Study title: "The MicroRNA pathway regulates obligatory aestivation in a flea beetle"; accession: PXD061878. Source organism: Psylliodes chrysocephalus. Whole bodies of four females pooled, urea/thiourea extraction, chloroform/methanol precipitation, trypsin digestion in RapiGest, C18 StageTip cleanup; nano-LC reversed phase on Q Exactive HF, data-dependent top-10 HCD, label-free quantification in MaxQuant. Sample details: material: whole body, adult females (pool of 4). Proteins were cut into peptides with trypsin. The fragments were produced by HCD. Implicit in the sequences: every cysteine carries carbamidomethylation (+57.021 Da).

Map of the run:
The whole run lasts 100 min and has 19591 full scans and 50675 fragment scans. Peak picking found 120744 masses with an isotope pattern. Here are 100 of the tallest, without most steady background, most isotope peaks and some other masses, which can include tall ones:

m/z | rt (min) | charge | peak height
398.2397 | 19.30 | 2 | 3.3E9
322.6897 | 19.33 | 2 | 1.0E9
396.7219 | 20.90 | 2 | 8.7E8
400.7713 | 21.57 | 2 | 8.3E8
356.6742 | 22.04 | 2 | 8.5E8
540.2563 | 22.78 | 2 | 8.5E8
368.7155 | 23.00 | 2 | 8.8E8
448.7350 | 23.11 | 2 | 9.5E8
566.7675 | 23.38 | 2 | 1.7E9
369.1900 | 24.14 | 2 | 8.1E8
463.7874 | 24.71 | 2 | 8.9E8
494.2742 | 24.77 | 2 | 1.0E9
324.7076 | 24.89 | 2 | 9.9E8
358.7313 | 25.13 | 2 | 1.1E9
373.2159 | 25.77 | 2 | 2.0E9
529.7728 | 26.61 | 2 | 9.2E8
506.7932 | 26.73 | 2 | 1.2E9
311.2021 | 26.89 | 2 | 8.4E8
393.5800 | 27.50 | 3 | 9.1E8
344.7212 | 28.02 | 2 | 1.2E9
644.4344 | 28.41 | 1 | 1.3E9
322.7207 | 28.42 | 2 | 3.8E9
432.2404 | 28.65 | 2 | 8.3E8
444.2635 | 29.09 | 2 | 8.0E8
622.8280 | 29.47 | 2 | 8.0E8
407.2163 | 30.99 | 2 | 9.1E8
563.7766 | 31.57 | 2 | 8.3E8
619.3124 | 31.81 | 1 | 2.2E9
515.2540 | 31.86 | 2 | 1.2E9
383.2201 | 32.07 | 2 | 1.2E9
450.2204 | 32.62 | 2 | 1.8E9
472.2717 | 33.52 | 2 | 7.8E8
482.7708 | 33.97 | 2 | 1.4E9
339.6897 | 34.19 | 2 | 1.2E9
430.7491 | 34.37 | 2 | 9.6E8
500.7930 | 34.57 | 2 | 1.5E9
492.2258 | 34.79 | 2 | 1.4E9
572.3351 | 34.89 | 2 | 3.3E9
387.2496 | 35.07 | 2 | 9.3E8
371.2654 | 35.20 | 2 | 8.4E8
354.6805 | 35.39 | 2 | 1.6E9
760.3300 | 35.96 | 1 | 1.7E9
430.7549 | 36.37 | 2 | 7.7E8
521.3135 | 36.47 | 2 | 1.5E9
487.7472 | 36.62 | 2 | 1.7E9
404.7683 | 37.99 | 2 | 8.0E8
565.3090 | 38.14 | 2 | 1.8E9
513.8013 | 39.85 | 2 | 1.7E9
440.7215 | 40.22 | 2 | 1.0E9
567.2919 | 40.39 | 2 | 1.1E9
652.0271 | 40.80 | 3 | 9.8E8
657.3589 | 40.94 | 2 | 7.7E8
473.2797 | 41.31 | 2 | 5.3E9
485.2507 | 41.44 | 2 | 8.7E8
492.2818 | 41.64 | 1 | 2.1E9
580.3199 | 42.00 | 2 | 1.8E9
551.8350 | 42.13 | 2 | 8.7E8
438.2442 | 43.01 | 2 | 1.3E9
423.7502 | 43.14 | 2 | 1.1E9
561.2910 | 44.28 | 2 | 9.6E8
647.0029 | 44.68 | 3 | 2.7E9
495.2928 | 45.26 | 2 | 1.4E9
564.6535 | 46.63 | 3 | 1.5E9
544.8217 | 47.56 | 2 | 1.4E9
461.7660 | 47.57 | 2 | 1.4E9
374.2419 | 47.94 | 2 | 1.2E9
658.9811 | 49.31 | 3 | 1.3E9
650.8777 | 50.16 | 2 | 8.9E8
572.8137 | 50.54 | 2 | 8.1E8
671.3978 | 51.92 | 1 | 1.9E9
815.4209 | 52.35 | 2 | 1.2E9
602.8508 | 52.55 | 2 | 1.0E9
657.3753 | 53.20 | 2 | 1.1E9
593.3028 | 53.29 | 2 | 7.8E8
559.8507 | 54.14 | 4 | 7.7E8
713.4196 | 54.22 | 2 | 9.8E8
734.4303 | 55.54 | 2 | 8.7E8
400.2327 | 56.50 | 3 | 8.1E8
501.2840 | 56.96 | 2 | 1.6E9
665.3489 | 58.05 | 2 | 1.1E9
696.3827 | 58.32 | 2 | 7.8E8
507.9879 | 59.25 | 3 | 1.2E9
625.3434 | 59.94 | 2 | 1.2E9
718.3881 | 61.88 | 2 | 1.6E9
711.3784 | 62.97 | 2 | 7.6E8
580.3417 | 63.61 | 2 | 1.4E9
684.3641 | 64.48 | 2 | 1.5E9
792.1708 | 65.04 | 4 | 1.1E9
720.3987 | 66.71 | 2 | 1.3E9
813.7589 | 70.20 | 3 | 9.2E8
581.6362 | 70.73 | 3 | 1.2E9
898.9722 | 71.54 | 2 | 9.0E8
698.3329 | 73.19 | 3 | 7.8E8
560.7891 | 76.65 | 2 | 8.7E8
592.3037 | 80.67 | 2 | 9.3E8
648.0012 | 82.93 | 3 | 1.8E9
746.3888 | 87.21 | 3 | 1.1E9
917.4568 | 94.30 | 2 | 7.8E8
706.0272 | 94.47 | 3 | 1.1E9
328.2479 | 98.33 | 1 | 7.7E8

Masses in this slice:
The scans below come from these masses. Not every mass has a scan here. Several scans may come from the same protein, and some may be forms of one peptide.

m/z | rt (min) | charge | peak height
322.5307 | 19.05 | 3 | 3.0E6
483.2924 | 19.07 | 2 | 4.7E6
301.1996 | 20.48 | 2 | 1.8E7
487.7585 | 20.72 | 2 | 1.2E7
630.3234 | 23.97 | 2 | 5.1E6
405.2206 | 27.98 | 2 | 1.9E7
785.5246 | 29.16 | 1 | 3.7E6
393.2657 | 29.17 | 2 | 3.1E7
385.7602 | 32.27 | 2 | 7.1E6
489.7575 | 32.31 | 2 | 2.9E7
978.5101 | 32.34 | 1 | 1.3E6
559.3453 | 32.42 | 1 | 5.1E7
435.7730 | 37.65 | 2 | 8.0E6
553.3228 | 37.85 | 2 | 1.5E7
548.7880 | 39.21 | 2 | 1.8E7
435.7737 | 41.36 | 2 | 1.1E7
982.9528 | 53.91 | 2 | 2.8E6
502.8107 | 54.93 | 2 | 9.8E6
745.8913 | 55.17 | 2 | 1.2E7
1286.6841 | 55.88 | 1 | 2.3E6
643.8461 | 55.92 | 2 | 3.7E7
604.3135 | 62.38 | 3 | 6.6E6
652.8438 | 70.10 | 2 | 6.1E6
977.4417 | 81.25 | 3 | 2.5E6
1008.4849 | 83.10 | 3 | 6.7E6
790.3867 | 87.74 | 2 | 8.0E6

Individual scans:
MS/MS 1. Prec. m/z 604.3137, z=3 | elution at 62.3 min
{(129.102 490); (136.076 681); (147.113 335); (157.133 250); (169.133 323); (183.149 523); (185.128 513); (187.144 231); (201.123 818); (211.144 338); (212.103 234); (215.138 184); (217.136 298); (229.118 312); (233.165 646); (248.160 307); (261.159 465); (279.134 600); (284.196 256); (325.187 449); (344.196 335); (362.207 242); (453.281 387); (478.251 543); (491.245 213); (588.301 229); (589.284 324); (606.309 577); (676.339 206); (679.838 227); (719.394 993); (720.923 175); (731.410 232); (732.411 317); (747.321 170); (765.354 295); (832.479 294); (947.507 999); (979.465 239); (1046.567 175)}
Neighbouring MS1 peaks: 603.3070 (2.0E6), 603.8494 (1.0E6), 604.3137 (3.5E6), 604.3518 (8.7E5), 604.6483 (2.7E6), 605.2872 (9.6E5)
Peak assignments:
* 947.51 = y8
* 719.39 = y6
* 201.12 = int. DI-28
* 136.08 = immonium Y
* 606.31 = y5
* 478.25 = y4
* 185.13 = b2
* 129.10 = y1-18
* 147.11 = y1
* 589.28 = y5-17
* 229.12 = int. DI
* 248.16 = y2
* 765.35 = b7
* 832.48 = y7
* 284.20 = b3
* 157.13 = a2
* 588.30 = y5-18
* 1046.57 = y9
Candidate sequences:
  IAVYSCAVDILQTETK (prob. 99%)
From: T-complex protein 1 subunit theta (PSYICH_LOCUS4085, A0A9P0CHY5)

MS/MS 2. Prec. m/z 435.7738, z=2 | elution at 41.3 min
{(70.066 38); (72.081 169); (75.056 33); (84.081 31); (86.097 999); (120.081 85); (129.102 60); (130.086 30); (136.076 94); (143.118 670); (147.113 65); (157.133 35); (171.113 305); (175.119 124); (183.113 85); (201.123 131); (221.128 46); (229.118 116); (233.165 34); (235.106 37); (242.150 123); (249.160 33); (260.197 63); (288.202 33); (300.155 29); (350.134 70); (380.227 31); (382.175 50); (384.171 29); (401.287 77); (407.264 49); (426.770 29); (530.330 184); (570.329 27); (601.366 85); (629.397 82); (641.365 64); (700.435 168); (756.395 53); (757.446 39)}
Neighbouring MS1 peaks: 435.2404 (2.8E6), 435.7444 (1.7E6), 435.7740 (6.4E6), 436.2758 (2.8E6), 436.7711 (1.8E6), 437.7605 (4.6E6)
Peak assignments:
* 86.10 = immonium L/I
* 143.12 = a2
* 171.11 = b2
* 530.33 = y4
* 72.08 = immonium V
* 700.44 = y6
* 175.12 = y1
* 601.37 = y5
* 401.29 = y3
* 288.20 = y2
* 300.16 = int. VAE
* 426.77 = p-18^2+
Candidate sequences:
  LGVAEIIR (prob. 65%)
  LGVAELIR (prob. 30%)
These differ only by I and L, which have the same mass.
From: Cytochrome P450 (PSYICH_LOCUS15565, A0A9P0DG63)

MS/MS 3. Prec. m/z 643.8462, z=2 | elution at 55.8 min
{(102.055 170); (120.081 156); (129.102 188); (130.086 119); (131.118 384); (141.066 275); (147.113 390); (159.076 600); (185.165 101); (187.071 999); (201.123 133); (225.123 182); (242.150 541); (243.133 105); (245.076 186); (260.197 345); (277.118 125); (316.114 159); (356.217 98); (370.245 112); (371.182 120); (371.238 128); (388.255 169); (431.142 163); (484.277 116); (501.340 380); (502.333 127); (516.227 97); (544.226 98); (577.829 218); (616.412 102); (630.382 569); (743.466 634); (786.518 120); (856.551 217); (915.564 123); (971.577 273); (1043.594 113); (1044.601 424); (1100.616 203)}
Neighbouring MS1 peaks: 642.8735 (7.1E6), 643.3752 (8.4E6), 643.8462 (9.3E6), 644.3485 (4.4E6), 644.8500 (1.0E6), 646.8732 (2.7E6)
Peak assignments:
* 187.07 = b2
* 743.47 = y6
* 159.08 = a2
* 630.38 = y5
* 242.15 = int. LQ
* 147.11 = y1
* 501.34 = y4
* 260.20 = y2
* 971.58 = y8
* 856.55 = y7
* 1100.62 = y9
* 129.10 = y1-18
* 245.08 = int. ED
* 225.12 = int. LE-18
* 102.06 = immonium E
* 388.26 = y3
* 431.14 = b4
* 316.11 = b3
* 130.09 = y1-17
* 484.28 = int. LELQ
* 370.25 = y3-18
* 243.13 = int. LE
* 544.23 = b5
* 356.22 = int. LLE
* 516.23 = a5
Candidate sequences:
  GEEDLLELQIK (prob. 99%)
From: T-complex protein 1 subunit theta (PSYICH_LOCUS4085, A0A9P0CHY5)

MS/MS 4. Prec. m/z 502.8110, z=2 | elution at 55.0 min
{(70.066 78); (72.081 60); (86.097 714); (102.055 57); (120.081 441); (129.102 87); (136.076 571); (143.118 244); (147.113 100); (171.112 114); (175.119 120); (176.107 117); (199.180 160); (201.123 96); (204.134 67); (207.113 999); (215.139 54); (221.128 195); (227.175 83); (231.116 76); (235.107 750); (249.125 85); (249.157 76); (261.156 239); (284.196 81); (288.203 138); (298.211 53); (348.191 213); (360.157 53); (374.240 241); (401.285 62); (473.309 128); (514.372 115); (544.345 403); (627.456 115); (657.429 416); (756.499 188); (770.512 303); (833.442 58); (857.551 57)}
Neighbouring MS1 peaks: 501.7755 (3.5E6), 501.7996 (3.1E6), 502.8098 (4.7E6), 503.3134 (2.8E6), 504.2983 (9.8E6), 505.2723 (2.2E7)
Peak assignments:
* 86.10 = immonium L/I
* 120.08 = immonium F
* 221.13 = a2
* 756.50 = y6
* 288.20 = y2
* 175.12 = y1
* 514.37 = y4
* 627.46 = y5
* 249.13 = b2
* 231.12 = b2-18
* 401.29 = y3
* 857.55 = y7
* 102.06 = immonium E
* 360.16 = b3-18
Candidate sequences:
  FTEIILLR (prob. 99%)
From: Cytochrome P450 (PSYICH_LOCUS15565, A0A9P0DG63)

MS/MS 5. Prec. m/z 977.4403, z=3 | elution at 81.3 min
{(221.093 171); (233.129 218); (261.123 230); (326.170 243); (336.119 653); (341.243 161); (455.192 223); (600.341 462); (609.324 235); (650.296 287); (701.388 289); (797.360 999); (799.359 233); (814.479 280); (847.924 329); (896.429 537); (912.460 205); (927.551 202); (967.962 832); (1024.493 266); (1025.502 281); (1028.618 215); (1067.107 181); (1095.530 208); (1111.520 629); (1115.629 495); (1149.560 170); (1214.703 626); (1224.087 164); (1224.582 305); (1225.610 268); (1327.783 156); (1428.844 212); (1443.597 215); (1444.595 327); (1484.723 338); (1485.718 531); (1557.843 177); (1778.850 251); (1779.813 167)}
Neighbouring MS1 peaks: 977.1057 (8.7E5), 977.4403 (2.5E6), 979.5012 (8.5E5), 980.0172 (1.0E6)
Peak assignments:
* 797.36 = y6
* 336.12 = b3
* 1111.52 = y9
* 896.43 = y7
* 1485.72 = y12 isotope
* 1484.72 = y12
* 1444.60 = b12 isotope
* 650.30 = y5
* 1025.50 = y8 isotope
* 1024.49 = y8
* 1443.60 = b12
* 221.09 = b2
Candidate sequences:
  YGDFTYDAIHEMPYLSQVFNETMR isolated at M+3 (prob. 90%)
From: Cytochrome P450 (PSYICH_LOCUS15565, A0A9P0DG63)

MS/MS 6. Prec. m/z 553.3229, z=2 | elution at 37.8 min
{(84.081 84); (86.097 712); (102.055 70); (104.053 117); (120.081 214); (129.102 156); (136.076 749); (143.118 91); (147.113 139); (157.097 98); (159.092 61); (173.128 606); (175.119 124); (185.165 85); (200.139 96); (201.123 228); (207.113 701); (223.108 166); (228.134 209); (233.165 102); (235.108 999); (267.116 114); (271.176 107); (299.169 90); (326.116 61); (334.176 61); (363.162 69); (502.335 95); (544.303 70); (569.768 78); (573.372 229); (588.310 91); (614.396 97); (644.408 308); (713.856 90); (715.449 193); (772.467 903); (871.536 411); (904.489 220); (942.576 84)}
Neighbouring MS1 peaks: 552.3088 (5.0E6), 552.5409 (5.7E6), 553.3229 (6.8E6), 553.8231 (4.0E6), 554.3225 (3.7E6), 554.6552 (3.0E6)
Peak assignments:
* 235.11 = b2
* 772.47 = y8
* 136.08 = immonium Y
* 86.10 = immonium L/I
* 207.11 = a2
* 871.54 = y9
* 644.41 = y6
* 573.37 = y5
* 228.13 = int. AVG
* 715.45 = y7
* 129.10 = int. VG-28
* 175.12 = y1
* 271.18 = y2-17
* 157.10 = int. VG
* 502.34 = y4
* 299.17 = int. AVGA
* 942.58 = y10
* 334.18 = b3
Candidate sequences:
  YAVGAAATILR (prob. 99%)
From: T-complex protein 1 subunit theta (PSYICH_LOCUS4085, A0A9P0CHY5)

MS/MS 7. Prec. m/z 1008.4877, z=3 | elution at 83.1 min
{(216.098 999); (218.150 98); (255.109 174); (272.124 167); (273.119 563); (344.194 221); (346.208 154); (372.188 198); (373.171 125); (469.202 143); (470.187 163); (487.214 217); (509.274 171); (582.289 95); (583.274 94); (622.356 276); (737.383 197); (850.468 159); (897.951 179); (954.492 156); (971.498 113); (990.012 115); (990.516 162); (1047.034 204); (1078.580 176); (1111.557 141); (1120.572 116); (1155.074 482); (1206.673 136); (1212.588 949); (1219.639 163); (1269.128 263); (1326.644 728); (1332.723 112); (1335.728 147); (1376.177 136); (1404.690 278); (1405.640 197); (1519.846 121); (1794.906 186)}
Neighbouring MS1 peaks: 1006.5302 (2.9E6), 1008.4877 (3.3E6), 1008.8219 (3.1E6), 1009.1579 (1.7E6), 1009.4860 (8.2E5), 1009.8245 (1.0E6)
Peak assignments:
* 216.10 = b2
* 1212.59 = y21^2+
* 1326.64 = y23^2+
* 273.12 = b3
* 1155.07 = y20^2+
* 1404.69 = y25^2+
* 622.36 = y5
* 1269.13 = y22^2+
* 344.19 = a4
* 487.21 = b5
* 1047.03 = y18^2+
* 372.19 = b4
* 737.38 = y6
* 1794.91 = y15
* 897.95 = y15^2+
* 1078.58 = y9
* 255.11 = b3-18
* 509.27 = y4
* 272.12 = int. GVD
* 470.19 = b5-17
* 990.52 = y17^2+ isotope
* 850.47 = y7
* 954.49 = y16^2+
* 346.21 = y3
* 1335.73 = y11
* 469.20 = b5-18
* 1111.56 = y19^2+
* 1376.18 = y24^2+
* 1206.67 = y10
* 373.17 = int. EKD
* 1519.85 = y13
* 990.01 = y17^2+
* 218.15 = y2
* 582.29 = b6-18
* 583.27 = b6-17
Candidate sequences:
  NTGVDIDSENAICDALEKDILDLYQAK (prob. 99%)
From: T-complex protein 1 subunit theta (PSYICH_LOCUS4085, A0A9P0CHY5)

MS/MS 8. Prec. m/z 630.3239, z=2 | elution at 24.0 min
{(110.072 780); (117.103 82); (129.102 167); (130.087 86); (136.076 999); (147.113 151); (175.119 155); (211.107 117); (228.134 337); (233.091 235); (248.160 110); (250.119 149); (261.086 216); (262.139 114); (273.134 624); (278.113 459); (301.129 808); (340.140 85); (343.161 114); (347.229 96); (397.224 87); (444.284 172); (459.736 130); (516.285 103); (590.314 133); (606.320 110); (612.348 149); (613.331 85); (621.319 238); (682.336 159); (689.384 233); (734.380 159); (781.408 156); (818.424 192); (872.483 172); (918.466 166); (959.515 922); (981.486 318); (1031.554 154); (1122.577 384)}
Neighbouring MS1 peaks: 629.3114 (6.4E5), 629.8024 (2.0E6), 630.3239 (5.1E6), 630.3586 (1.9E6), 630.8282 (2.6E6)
Peak assignments:
* 136.08 = immonium Y
* 959.52 = y9
* 301.13 = b2
* 110.07 = immonium H
* 273.13 = a2
* 1122.58 = y10
* 621.32 = p-18^2+
* 872.48 = y8
* 175.12 = y1
Candidate sequences:
  HYSGLEEAVVR (prob. 90%)
From: T-complex protein 1 subunit theta (PSYICH_LOCUS4085, A0A9P0CHY5)
Probably mixed in: YNYEVNEVTK/2 at m/z 629.80, with y1 147.11, y2 248.16, b2 278.11, y3 347.23, y5 590.31, y6 689.38, y7 818.42, y8 981.49

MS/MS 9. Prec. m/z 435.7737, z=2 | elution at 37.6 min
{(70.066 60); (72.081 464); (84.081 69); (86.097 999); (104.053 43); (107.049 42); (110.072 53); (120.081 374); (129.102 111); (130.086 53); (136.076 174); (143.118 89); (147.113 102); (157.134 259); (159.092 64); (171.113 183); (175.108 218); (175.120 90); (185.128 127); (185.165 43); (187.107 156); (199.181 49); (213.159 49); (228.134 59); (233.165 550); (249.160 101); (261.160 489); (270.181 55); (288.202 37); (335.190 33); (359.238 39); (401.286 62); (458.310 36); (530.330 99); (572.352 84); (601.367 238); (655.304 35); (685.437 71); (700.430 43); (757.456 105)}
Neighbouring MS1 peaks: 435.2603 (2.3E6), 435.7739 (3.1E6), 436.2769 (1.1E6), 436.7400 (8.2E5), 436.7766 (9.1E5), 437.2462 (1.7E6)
Peak assignments:
* 86.10 = immonium L/I
* 72.08 = immonium V
* 601.37 = y5
* 171.11 = b2
* 757.46 = y7
* 530.33 = y4
* 175.12 = y1
* 143.12 = a2
* 401.29 = y3
* 228.13 = int. GVA
* 270.18 = b3
* 700.43 = y6
* 288.20 = y2
Candidate sequences:
  LGVAEIIR (prob. 65%)
  LGVAELIR (prob. 30%)
These differ only by I and L, which have the same mass.
From: Cytochrome P450 (PSYICH_LOCUS15565, A0A9P0DG63)

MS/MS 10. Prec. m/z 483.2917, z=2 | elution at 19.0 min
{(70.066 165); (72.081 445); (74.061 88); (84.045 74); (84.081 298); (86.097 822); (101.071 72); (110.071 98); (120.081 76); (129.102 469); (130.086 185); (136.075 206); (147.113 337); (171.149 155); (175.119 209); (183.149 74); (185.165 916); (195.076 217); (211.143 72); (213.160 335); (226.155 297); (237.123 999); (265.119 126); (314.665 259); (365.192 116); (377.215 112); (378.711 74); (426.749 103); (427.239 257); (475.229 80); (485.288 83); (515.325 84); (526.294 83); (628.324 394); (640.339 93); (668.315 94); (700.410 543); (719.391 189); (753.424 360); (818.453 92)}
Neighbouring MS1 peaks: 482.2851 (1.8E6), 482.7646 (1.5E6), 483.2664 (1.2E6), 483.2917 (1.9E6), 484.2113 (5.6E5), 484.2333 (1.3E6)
Peak assignments:
* 185.17 = a2
* 86.10 = immonium L/I
* 129.10 = y1-18
* 72.08 = immonium V
* 753.42 = y6
* 147.11 = y1
* 213.16 = b2
* 84.08 = immonium K-17
* 130.09 = y1-17
* 365.19 = int. INH
* 377.22 = y6^2+
* 426.75 = y7^2+
* 110.07 = immonium H
* 640.34 = y5
* 526.29 = y4
* 84.05 = immonium E-18
Candidate sequences:
  LVINHIEK (prob. 99%)
From: T-complex protein 1 subunit theta (PSYICH_LOCUS4085, A0A9P0CHY5)

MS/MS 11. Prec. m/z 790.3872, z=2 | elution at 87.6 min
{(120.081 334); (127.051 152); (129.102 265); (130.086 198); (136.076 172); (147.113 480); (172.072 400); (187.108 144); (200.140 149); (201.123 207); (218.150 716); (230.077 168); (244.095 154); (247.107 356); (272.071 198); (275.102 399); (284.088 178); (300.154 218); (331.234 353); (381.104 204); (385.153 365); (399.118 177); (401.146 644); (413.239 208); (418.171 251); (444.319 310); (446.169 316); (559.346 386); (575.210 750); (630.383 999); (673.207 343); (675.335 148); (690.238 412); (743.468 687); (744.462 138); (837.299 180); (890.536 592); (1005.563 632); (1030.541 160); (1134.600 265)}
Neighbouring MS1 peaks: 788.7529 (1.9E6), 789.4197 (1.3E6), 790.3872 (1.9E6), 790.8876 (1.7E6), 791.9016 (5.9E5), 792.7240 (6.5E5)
Peak assignments:
* 630.38 = y6
* 575.21 = b5
* 218.15 = y2
* 743.47 = y7
* 1005.56 = y9
* 890.54 = y8
* 147.11 = y1
* 690.24 = b6
* 172.07 = int. GN
* 275.10 = b2
* 559.35 = y5
* 247.11 = a2
* 331.23 = y3
* 673.21 = b6-17
* 120.08 = immonium F
* 446.17 = b4
* 444.32 = y4
* 129.10 = y1-18
* 1134.60 = y10
* 418.17 = a4
* 300.15 = int. LAD
* 413.24 = int. LADL
* 201.12 = y2-17
* 130.09 = y1-17
* 837.30 = b7
* 136.08 = immonium Y
* 244.10 = int. NE
* 200.14 = y2-18
Candidate sequences:
  [-17.0265]-QYGNEDFLADLIAK (prob. 99%)
From: T-complex protein 1 subunit theta (PSYICH_LOCUS4085, A0A9P0CHY5)

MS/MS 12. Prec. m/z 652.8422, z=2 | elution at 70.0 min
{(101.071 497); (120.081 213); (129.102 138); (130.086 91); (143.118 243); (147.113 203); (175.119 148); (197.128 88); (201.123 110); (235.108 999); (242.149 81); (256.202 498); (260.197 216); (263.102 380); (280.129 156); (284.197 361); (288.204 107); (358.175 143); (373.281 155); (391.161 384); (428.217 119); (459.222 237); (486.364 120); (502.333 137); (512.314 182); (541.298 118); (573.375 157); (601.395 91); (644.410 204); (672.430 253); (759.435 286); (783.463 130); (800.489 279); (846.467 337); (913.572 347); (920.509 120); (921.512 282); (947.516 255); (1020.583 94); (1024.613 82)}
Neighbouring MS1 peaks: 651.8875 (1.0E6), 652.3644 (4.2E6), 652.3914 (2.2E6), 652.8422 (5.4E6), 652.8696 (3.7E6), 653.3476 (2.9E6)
Peak assignments:
* 101.07 = immonium Q
* 846.47 = y8
* 759.44 = y7
* 947.52 = y9
* 459.22 = b4
* 120.08 = immonium F
* 644.41 = y6
* 573.38 = y5
* 175.12 = y1
* 358.18 = b3
* 502.33 = y4
* 288.20 = y2
Candidate sequences:
  [-17.0265]-QFVTSDAATIIR (prob. 90%)
From: T-complex protein 1 subunit theta (PSYICH_LOCUS4085, A0A9P0CHY5)
Probably mixed in: DFQLQADIILK/2 at m/z 652.37, with y1 147.11, y2 260.20, b2 263.10, y3 373.28, b3 391.16, y4 486.36, y5 601.40, y6 672.43, y7 800.49, y8 913.57

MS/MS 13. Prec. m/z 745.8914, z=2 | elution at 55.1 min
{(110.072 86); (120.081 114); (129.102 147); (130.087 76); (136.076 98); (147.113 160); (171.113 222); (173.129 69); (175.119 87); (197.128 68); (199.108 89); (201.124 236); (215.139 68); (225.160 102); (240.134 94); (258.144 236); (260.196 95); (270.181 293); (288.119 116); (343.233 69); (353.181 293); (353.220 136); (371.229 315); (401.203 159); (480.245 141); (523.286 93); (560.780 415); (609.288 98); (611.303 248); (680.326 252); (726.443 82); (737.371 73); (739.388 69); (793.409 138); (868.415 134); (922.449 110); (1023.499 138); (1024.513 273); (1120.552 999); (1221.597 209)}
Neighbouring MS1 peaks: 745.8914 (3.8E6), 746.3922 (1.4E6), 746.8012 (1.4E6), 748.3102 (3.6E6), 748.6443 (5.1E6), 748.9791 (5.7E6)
Peak assignments:
* 1120.55 = y10
* 560.78 = y10^2+
* 371.23 = b4
* 270.18 = b3
* 680.33 = y6
* 611.30 = y11^2+
* 258.14 = y2-18
* 201.12 = int. VT
* 171.11 = b2
* 1221.60 = y11
* 147.11 = y1
* 129.10 = y1-18
* 480.25 = y4
* 1023.50 = y9
* 793.41 = y7
* 353.22 = b4-18
* 120.08 = immonium F
* 922.45 = y8
* 609.29 = y5
* 199.11 = int. TP
* 130.09 = y1-17
* 737.37 = p-17^2+
* 173.13 = int. VT-28
* 343.23 = a4
Candidate sequences:
  LGVTPTEIAEGFEK (prob. 99%)
From: T-complex protein 1 subunit theta (PSYICH_LOCUS4085, A0A9P0CHY5)

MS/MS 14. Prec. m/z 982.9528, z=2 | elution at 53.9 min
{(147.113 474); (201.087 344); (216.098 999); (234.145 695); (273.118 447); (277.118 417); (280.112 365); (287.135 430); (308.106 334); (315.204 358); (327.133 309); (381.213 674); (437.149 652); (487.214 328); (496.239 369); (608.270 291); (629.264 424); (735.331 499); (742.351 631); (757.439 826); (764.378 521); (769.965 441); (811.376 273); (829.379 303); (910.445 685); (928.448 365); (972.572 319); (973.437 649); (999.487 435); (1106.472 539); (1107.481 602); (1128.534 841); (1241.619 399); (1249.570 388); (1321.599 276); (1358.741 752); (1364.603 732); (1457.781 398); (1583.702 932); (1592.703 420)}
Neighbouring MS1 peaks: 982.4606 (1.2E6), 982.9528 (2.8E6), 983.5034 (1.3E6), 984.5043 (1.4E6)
Peak assignments:
* 216.10 = b2
* 1364.60 = y12
* 973.44 = p-18^2+
* 735.33 = y6
* 147.11 = y1
* 273.12 = b3
* 1592.70 = y14
* 1249.57 = y11
* 487.21 = b5
Candidate sequences:
  NTGVDIDSENAICDALEK isolated at M+1 (prob. 90%)
From: T-complex protein 1 subunit theta (PSYICH_LOCUS4085, A0A9P0CHY5)

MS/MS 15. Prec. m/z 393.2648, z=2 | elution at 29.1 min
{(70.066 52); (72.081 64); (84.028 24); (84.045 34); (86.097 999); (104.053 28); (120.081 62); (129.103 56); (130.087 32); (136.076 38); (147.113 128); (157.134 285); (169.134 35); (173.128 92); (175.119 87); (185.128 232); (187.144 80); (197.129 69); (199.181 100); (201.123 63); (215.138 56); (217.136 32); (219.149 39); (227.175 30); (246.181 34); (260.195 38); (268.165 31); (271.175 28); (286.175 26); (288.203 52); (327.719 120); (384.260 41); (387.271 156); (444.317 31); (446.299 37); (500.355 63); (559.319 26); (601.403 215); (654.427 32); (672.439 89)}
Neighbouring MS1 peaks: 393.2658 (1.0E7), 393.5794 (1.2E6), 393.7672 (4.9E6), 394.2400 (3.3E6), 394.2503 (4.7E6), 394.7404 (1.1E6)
Peak assignments:
* 86.10 = immonium L/I
* 157.13 = a2
* 185.13 = b2
* 601.40 = y5
* 387.27 = y3
* 327.72 = y6-18^2+
* 672.44 = y6
* 175.12 = y1
* 187.14 = int. TI-28
* 197.13 = int. TI-18
* 72.08 = immonium V
* 500.36 = y4
* 215.14 = int. TI
* 288.20 = y2
* 384.26 = p-18^2+
* 654.43 = y6-18
* 268.17 = b3-18
* 271.18 = y2-17
* 286.18 = b3
Candidate sequences:
  IATIVIR (prob. 98%)
From: T-complex protein 1 subunit theta (PSYICH_LOCUS4085, A0A9P0CHY5)

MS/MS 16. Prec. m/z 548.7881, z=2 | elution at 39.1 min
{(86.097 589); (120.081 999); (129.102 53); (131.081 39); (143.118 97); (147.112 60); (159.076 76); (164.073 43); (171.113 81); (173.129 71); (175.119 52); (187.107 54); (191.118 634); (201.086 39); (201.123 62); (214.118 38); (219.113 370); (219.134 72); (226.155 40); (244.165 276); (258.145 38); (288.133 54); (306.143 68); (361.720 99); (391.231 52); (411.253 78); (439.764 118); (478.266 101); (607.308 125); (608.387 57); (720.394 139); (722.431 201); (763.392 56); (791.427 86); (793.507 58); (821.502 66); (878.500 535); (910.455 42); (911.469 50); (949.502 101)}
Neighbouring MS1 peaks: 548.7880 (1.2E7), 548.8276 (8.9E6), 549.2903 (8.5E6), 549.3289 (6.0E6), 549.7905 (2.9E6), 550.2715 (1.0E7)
Peak assignments:
* 120.08 = immonium F
* 191.12 = a2
* 86.10 = immonium L/I
* 219.11 = b2
* 244.17 = y2
* 720.39 = y6
* 607.31 = y5
* 478.27 = y4
* 949.50 = y9
* 791.43 = y7
* 159.08 = int. AS
* 306.14 = b3
* 147.11 = y1
* 288.13 = b3-18
* 129.10 = y1-18
* 391.23 = y3
* 226.16 = y2-18
* 131.08 = int. AS-28
Candidate sequences:
  FASALESFPK (prob. 99%)
From: T-complex protein 1 subunit theta (PSYICH_LOCUS4085, A0A9P0CHY5)

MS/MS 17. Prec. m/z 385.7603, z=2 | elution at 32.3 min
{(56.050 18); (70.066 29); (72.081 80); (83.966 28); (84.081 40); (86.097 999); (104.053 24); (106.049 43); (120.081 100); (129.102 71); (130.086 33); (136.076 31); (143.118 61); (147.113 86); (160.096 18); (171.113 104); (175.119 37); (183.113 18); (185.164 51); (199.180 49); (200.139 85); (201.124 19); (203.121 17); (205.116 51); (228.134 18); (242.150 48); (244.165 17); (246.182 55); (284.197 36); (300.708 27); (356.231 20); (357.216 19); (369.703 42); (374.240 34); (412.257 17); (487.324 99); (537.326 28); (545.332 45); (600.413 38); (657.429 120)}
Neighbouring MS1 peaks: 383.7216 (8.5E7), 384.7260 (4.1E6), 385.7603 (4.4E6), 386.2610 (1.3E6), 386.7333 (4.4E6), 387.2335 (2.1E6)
Peak assignments:
* 86.10 = immonium L/I
* 657.43 = y6
* 171.11 = b2
* 487.32 = y4
* 147.11 = y1
* 200.14 = int. QV-28
* 72.08 = immonium V
* 129.10 = y1-18
* 143.12 = a2
* 246.18 = y2
* 242.15 = int. LQ
* 84.08 = immonium K-17
* 600.41 = y5
* 284.20 = b3
* 374.24 = y3
* 130.09 = y1-17
* 300.71 = y5^2+
* 356.23 = y3-18
* 357.22 = y3-17
* 228.13 = int. QV
* 244.17 = y4^2+
* 412.26 = int. GILQ
Candidate sequences:
  LGILQVK (prob. 90%)
From: Cytochrome P450 (PSYICH_LOCUS15565, A0A9P0DG63)

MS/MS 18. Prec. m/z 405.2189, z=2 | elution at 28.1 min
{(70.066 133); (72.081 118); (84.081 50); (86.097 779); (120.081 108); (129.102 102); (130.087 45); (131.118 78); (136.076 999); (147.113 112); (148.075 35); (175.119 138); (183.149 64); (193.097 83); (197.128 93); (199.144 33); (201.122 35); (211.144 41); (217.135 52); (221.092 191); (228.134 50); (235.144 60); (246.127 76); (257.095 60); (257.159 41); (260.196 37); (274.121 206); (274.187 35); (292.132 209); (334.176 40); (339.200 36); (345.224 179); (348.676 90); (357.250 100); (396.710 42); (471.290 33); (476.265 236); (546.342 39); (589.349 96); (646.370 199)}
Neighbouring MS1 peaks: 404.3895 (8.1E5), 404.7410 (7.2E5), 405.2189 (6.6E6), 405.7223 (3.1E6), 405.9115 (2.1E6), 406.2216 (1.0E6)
Peak assignments:
* 136.08 = immonium Y
* 86.10 = immonium L/I
* 476.27 = y4
* 646.37 = y6
* 221.09 = b2
* 345.22 = y3
* 175.12 = y1
* 72.08 = immonium V
* 589.35 = y5
* 193.10 = a2
* 396.71 = p-17^2+
* 257.16 = y2-17
* 334.18 = b3
* 274.19 = y2
Candidate sequences:
  YGLMAVR (prob. 99%)
From: T-complex protein 1 subunit theta (PSYICH_LOCUS4085, A0A9P0CHY5)

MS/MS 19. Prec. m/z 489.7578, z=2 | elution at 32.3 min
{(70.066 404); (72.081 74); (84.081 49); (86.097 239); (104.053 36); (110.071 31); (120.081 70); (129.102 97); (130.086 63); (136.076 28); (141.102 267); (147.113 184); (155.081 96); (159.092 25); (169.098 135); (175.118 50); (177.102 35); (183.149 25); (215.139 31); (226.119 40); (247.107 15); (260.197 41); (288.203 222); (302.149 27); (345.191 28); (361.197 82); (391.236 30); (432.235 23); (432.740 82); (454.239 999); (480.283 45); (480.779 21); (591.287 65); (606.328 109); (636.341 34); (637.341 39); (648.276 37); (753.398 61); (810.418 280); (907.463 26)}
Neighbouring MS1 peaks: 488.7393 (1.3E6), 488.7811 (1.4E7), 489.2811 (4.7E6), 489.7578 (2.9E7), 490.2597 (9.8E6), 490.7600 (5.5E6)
Peak assignments:
* 454.24 = y8^2+
* 70.07 = immonium P
* 810.42 = y7
* 141.10 = a2
* 86.10 = immonium L/I
* 147.11 = y1
* 169.10 = b2
* 606.33 = y5
* 129.10 = y1-18
* 155.08 = int. PG
* 120.08 = immonium F
* 130.09 = y1-17
* 753.40 = y6
* 84.08 = immonium K-17
* 260.20 = y2
* 226.12 = b3
* 648.28 = int. PGFSQM
* 104.05 = immonium M
* 391.24 = y3
* 302.15 = int. PGF
* 907.46 = y8
Candidate sequences:
  APGFSQMLK (prob. 99%)
From: T-complex protein 1 subunit theta (PSYICH_LOCUS4085, A0A9P0CHY5)

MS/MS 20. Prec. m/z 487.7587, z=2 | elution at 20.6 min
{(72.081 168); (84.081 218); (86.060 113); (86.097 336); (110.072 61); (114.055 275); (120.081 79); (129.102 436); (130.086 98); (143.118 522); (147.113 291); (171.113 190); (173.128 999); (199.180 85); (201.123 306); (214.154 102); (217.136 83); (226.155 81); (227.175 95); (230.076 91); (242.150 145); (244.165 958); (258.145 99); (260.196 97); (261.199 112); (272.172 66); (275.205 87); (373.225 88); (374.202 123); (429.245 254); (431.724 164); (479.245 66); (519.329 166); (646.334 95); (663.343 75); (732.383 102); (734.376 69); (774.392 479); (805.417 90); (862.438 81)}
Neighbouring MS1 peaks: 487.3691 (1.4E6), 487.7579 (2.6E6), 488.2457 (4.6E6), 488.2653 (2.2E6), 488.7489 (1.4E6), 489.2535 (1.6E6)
Peak assignments:
* 173.13 = a2
* 774.39 = y7
* 86.10 = immonium L/I
* 201.12 = b2
* 72.08 = immonium V
* 258.15 = b3
* 646.33 = y5
* 479.25 = p-17^2+
* 272.17 = y2
Candidate sequences:
  TVGATCLPR (prob. 98%)
From: T-complex protein 1 subunit theta (PSYICH_LOCUS4085, A0A9P0CHY5)
Probably mixed in: GIAAYAPGQK/2 at m/z 488.27, with y1 147.11, b2 171.11, b3 242.15, y4 429.25, y6 663.34, y8 805.42

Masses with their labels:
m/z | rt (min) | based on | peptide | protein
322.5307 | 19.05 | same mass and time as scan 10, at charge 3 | LVINHIEK | T-complex protein 1 subunit theta (A0A9P0CHY5)
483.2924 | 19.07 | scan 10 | LVINHIEK | T-complex protein 1 subunit theta (A0A9P0CHY5)
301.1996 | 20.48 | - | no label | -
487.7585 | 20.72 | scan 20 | TVGATCLPR | T-complex protein 1 subunit theta (A0A9P0CHY5)
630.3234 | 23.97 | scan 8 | HYSGLEEAVVR | T-complex protein 1 subunit theta (A0A9P0CHY5)
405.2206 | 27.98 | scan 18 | YGLMAVR | T-complex protein 1 subunit theta (A0A9P0CHY5)
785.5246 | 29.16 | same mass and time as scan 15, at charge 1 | IATIVIR | T-complex protein 1 subunit theta (A0A9P0CHY5)
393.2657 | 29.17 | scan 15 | IATIVIR | T-complex protein 1 subunit theta (A0A9P0CHY5)
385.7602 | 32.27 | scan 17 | LGILQVK | Cytochrome P450 (A0A9P0DG63)
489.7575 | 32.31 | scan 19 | APGFSQMLK | T-complex protein 1 subunit theta (A0A9P0CHY5)
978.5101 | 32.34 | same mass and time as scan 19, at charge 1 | APGFSQMLK | T-complex protein 1 subunit theta (A0A9P0CHY5)
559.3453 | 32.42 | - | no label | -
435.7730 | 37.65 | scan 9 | LGVAEIIR (I or L uncertain) | Cytochrome P450 (A0A9P0DG63)
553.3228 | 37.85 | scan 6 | YAVGAAATILR | T-complex protein 1 subunit theta (A0A9P0CHY5)
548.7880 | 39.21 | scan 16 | FASALESFPK | T-complex protein 1 subunit theta (A0A9P0CHY5)
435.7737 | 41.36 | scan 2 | LGVAEIIR (I or L uncertain) | Cytochrome P450 (A0A9P0DG63)
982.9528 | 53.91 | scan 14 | NTGVDIDSENAICDALEK isolated at M+1 | T-complex protein 1 subunit theta (A0A9P0CHY5)
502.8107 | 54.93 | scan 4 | FTEIILLR | Cytochrome P450 (A0A9P0DG63)
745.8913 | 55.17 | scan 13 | LGVTPTEIAEGFEK | T-complex protein 1 subunit theta (A0A9P0CHY5)
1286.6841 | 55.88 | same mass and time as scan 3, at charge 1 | GEEDLLELQIK | T-complex protein 1 subunit theta (A0A9P0CHY5)
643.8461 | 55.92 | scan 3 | GEEDLLELQIK | T-complex protein 1 subunit theta (A0A9P0CHY5)
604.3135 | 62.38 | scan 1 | IAVYSCAVDILQTETK | T-complex protein 1 subunit theta (A0A9P0CHY5)
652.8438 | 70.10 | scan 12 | [-17.0265]-QFVTSDAATIIR | T-complex protein 1 subunit theta (A0A9P0CHY5)
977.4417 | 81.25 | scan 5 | YGDFTYDAIHEMPYLSQVFNETMR isolated at M+3 | Cytochrome P450 (A0A9P0DG63)
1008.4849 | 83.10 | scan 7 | NTGVDIDSENAICDALEKDILDLYQAK | T-complex protein 1 subunit theta (A0A9P0CHY5)
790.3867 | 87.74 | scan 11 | [-17.0265]-QYGNEDFLADLIAK | T-complex protein 1 subunit theta (A0A9P0CHY5)

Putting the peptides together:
- Scans 1, 3, 6, 7, 8, 10, 11, 12, 13, 14, 15, 16, 18, 19 and 20: 15 peptides of T-complex protein 1 subunit theta (PSYICH_LOCUS4085, A0A9P0CHY5). These scans cover residues 8-16, 21-31, 55-74, 121-134, 172-185, 239-254, 271-281, 308-314, 327-335, 372-378, 441-450, 477-503 and 509-519 of its 544 residues.
- Scans 2, 4, 5, 9 and 17: 4 peptides of Cytochrome P450 (PSYICH_LOCUS15565, A0A9P0DG63). These scans cover residues 343-366, 447-461 and 486-493 of its 499 residues.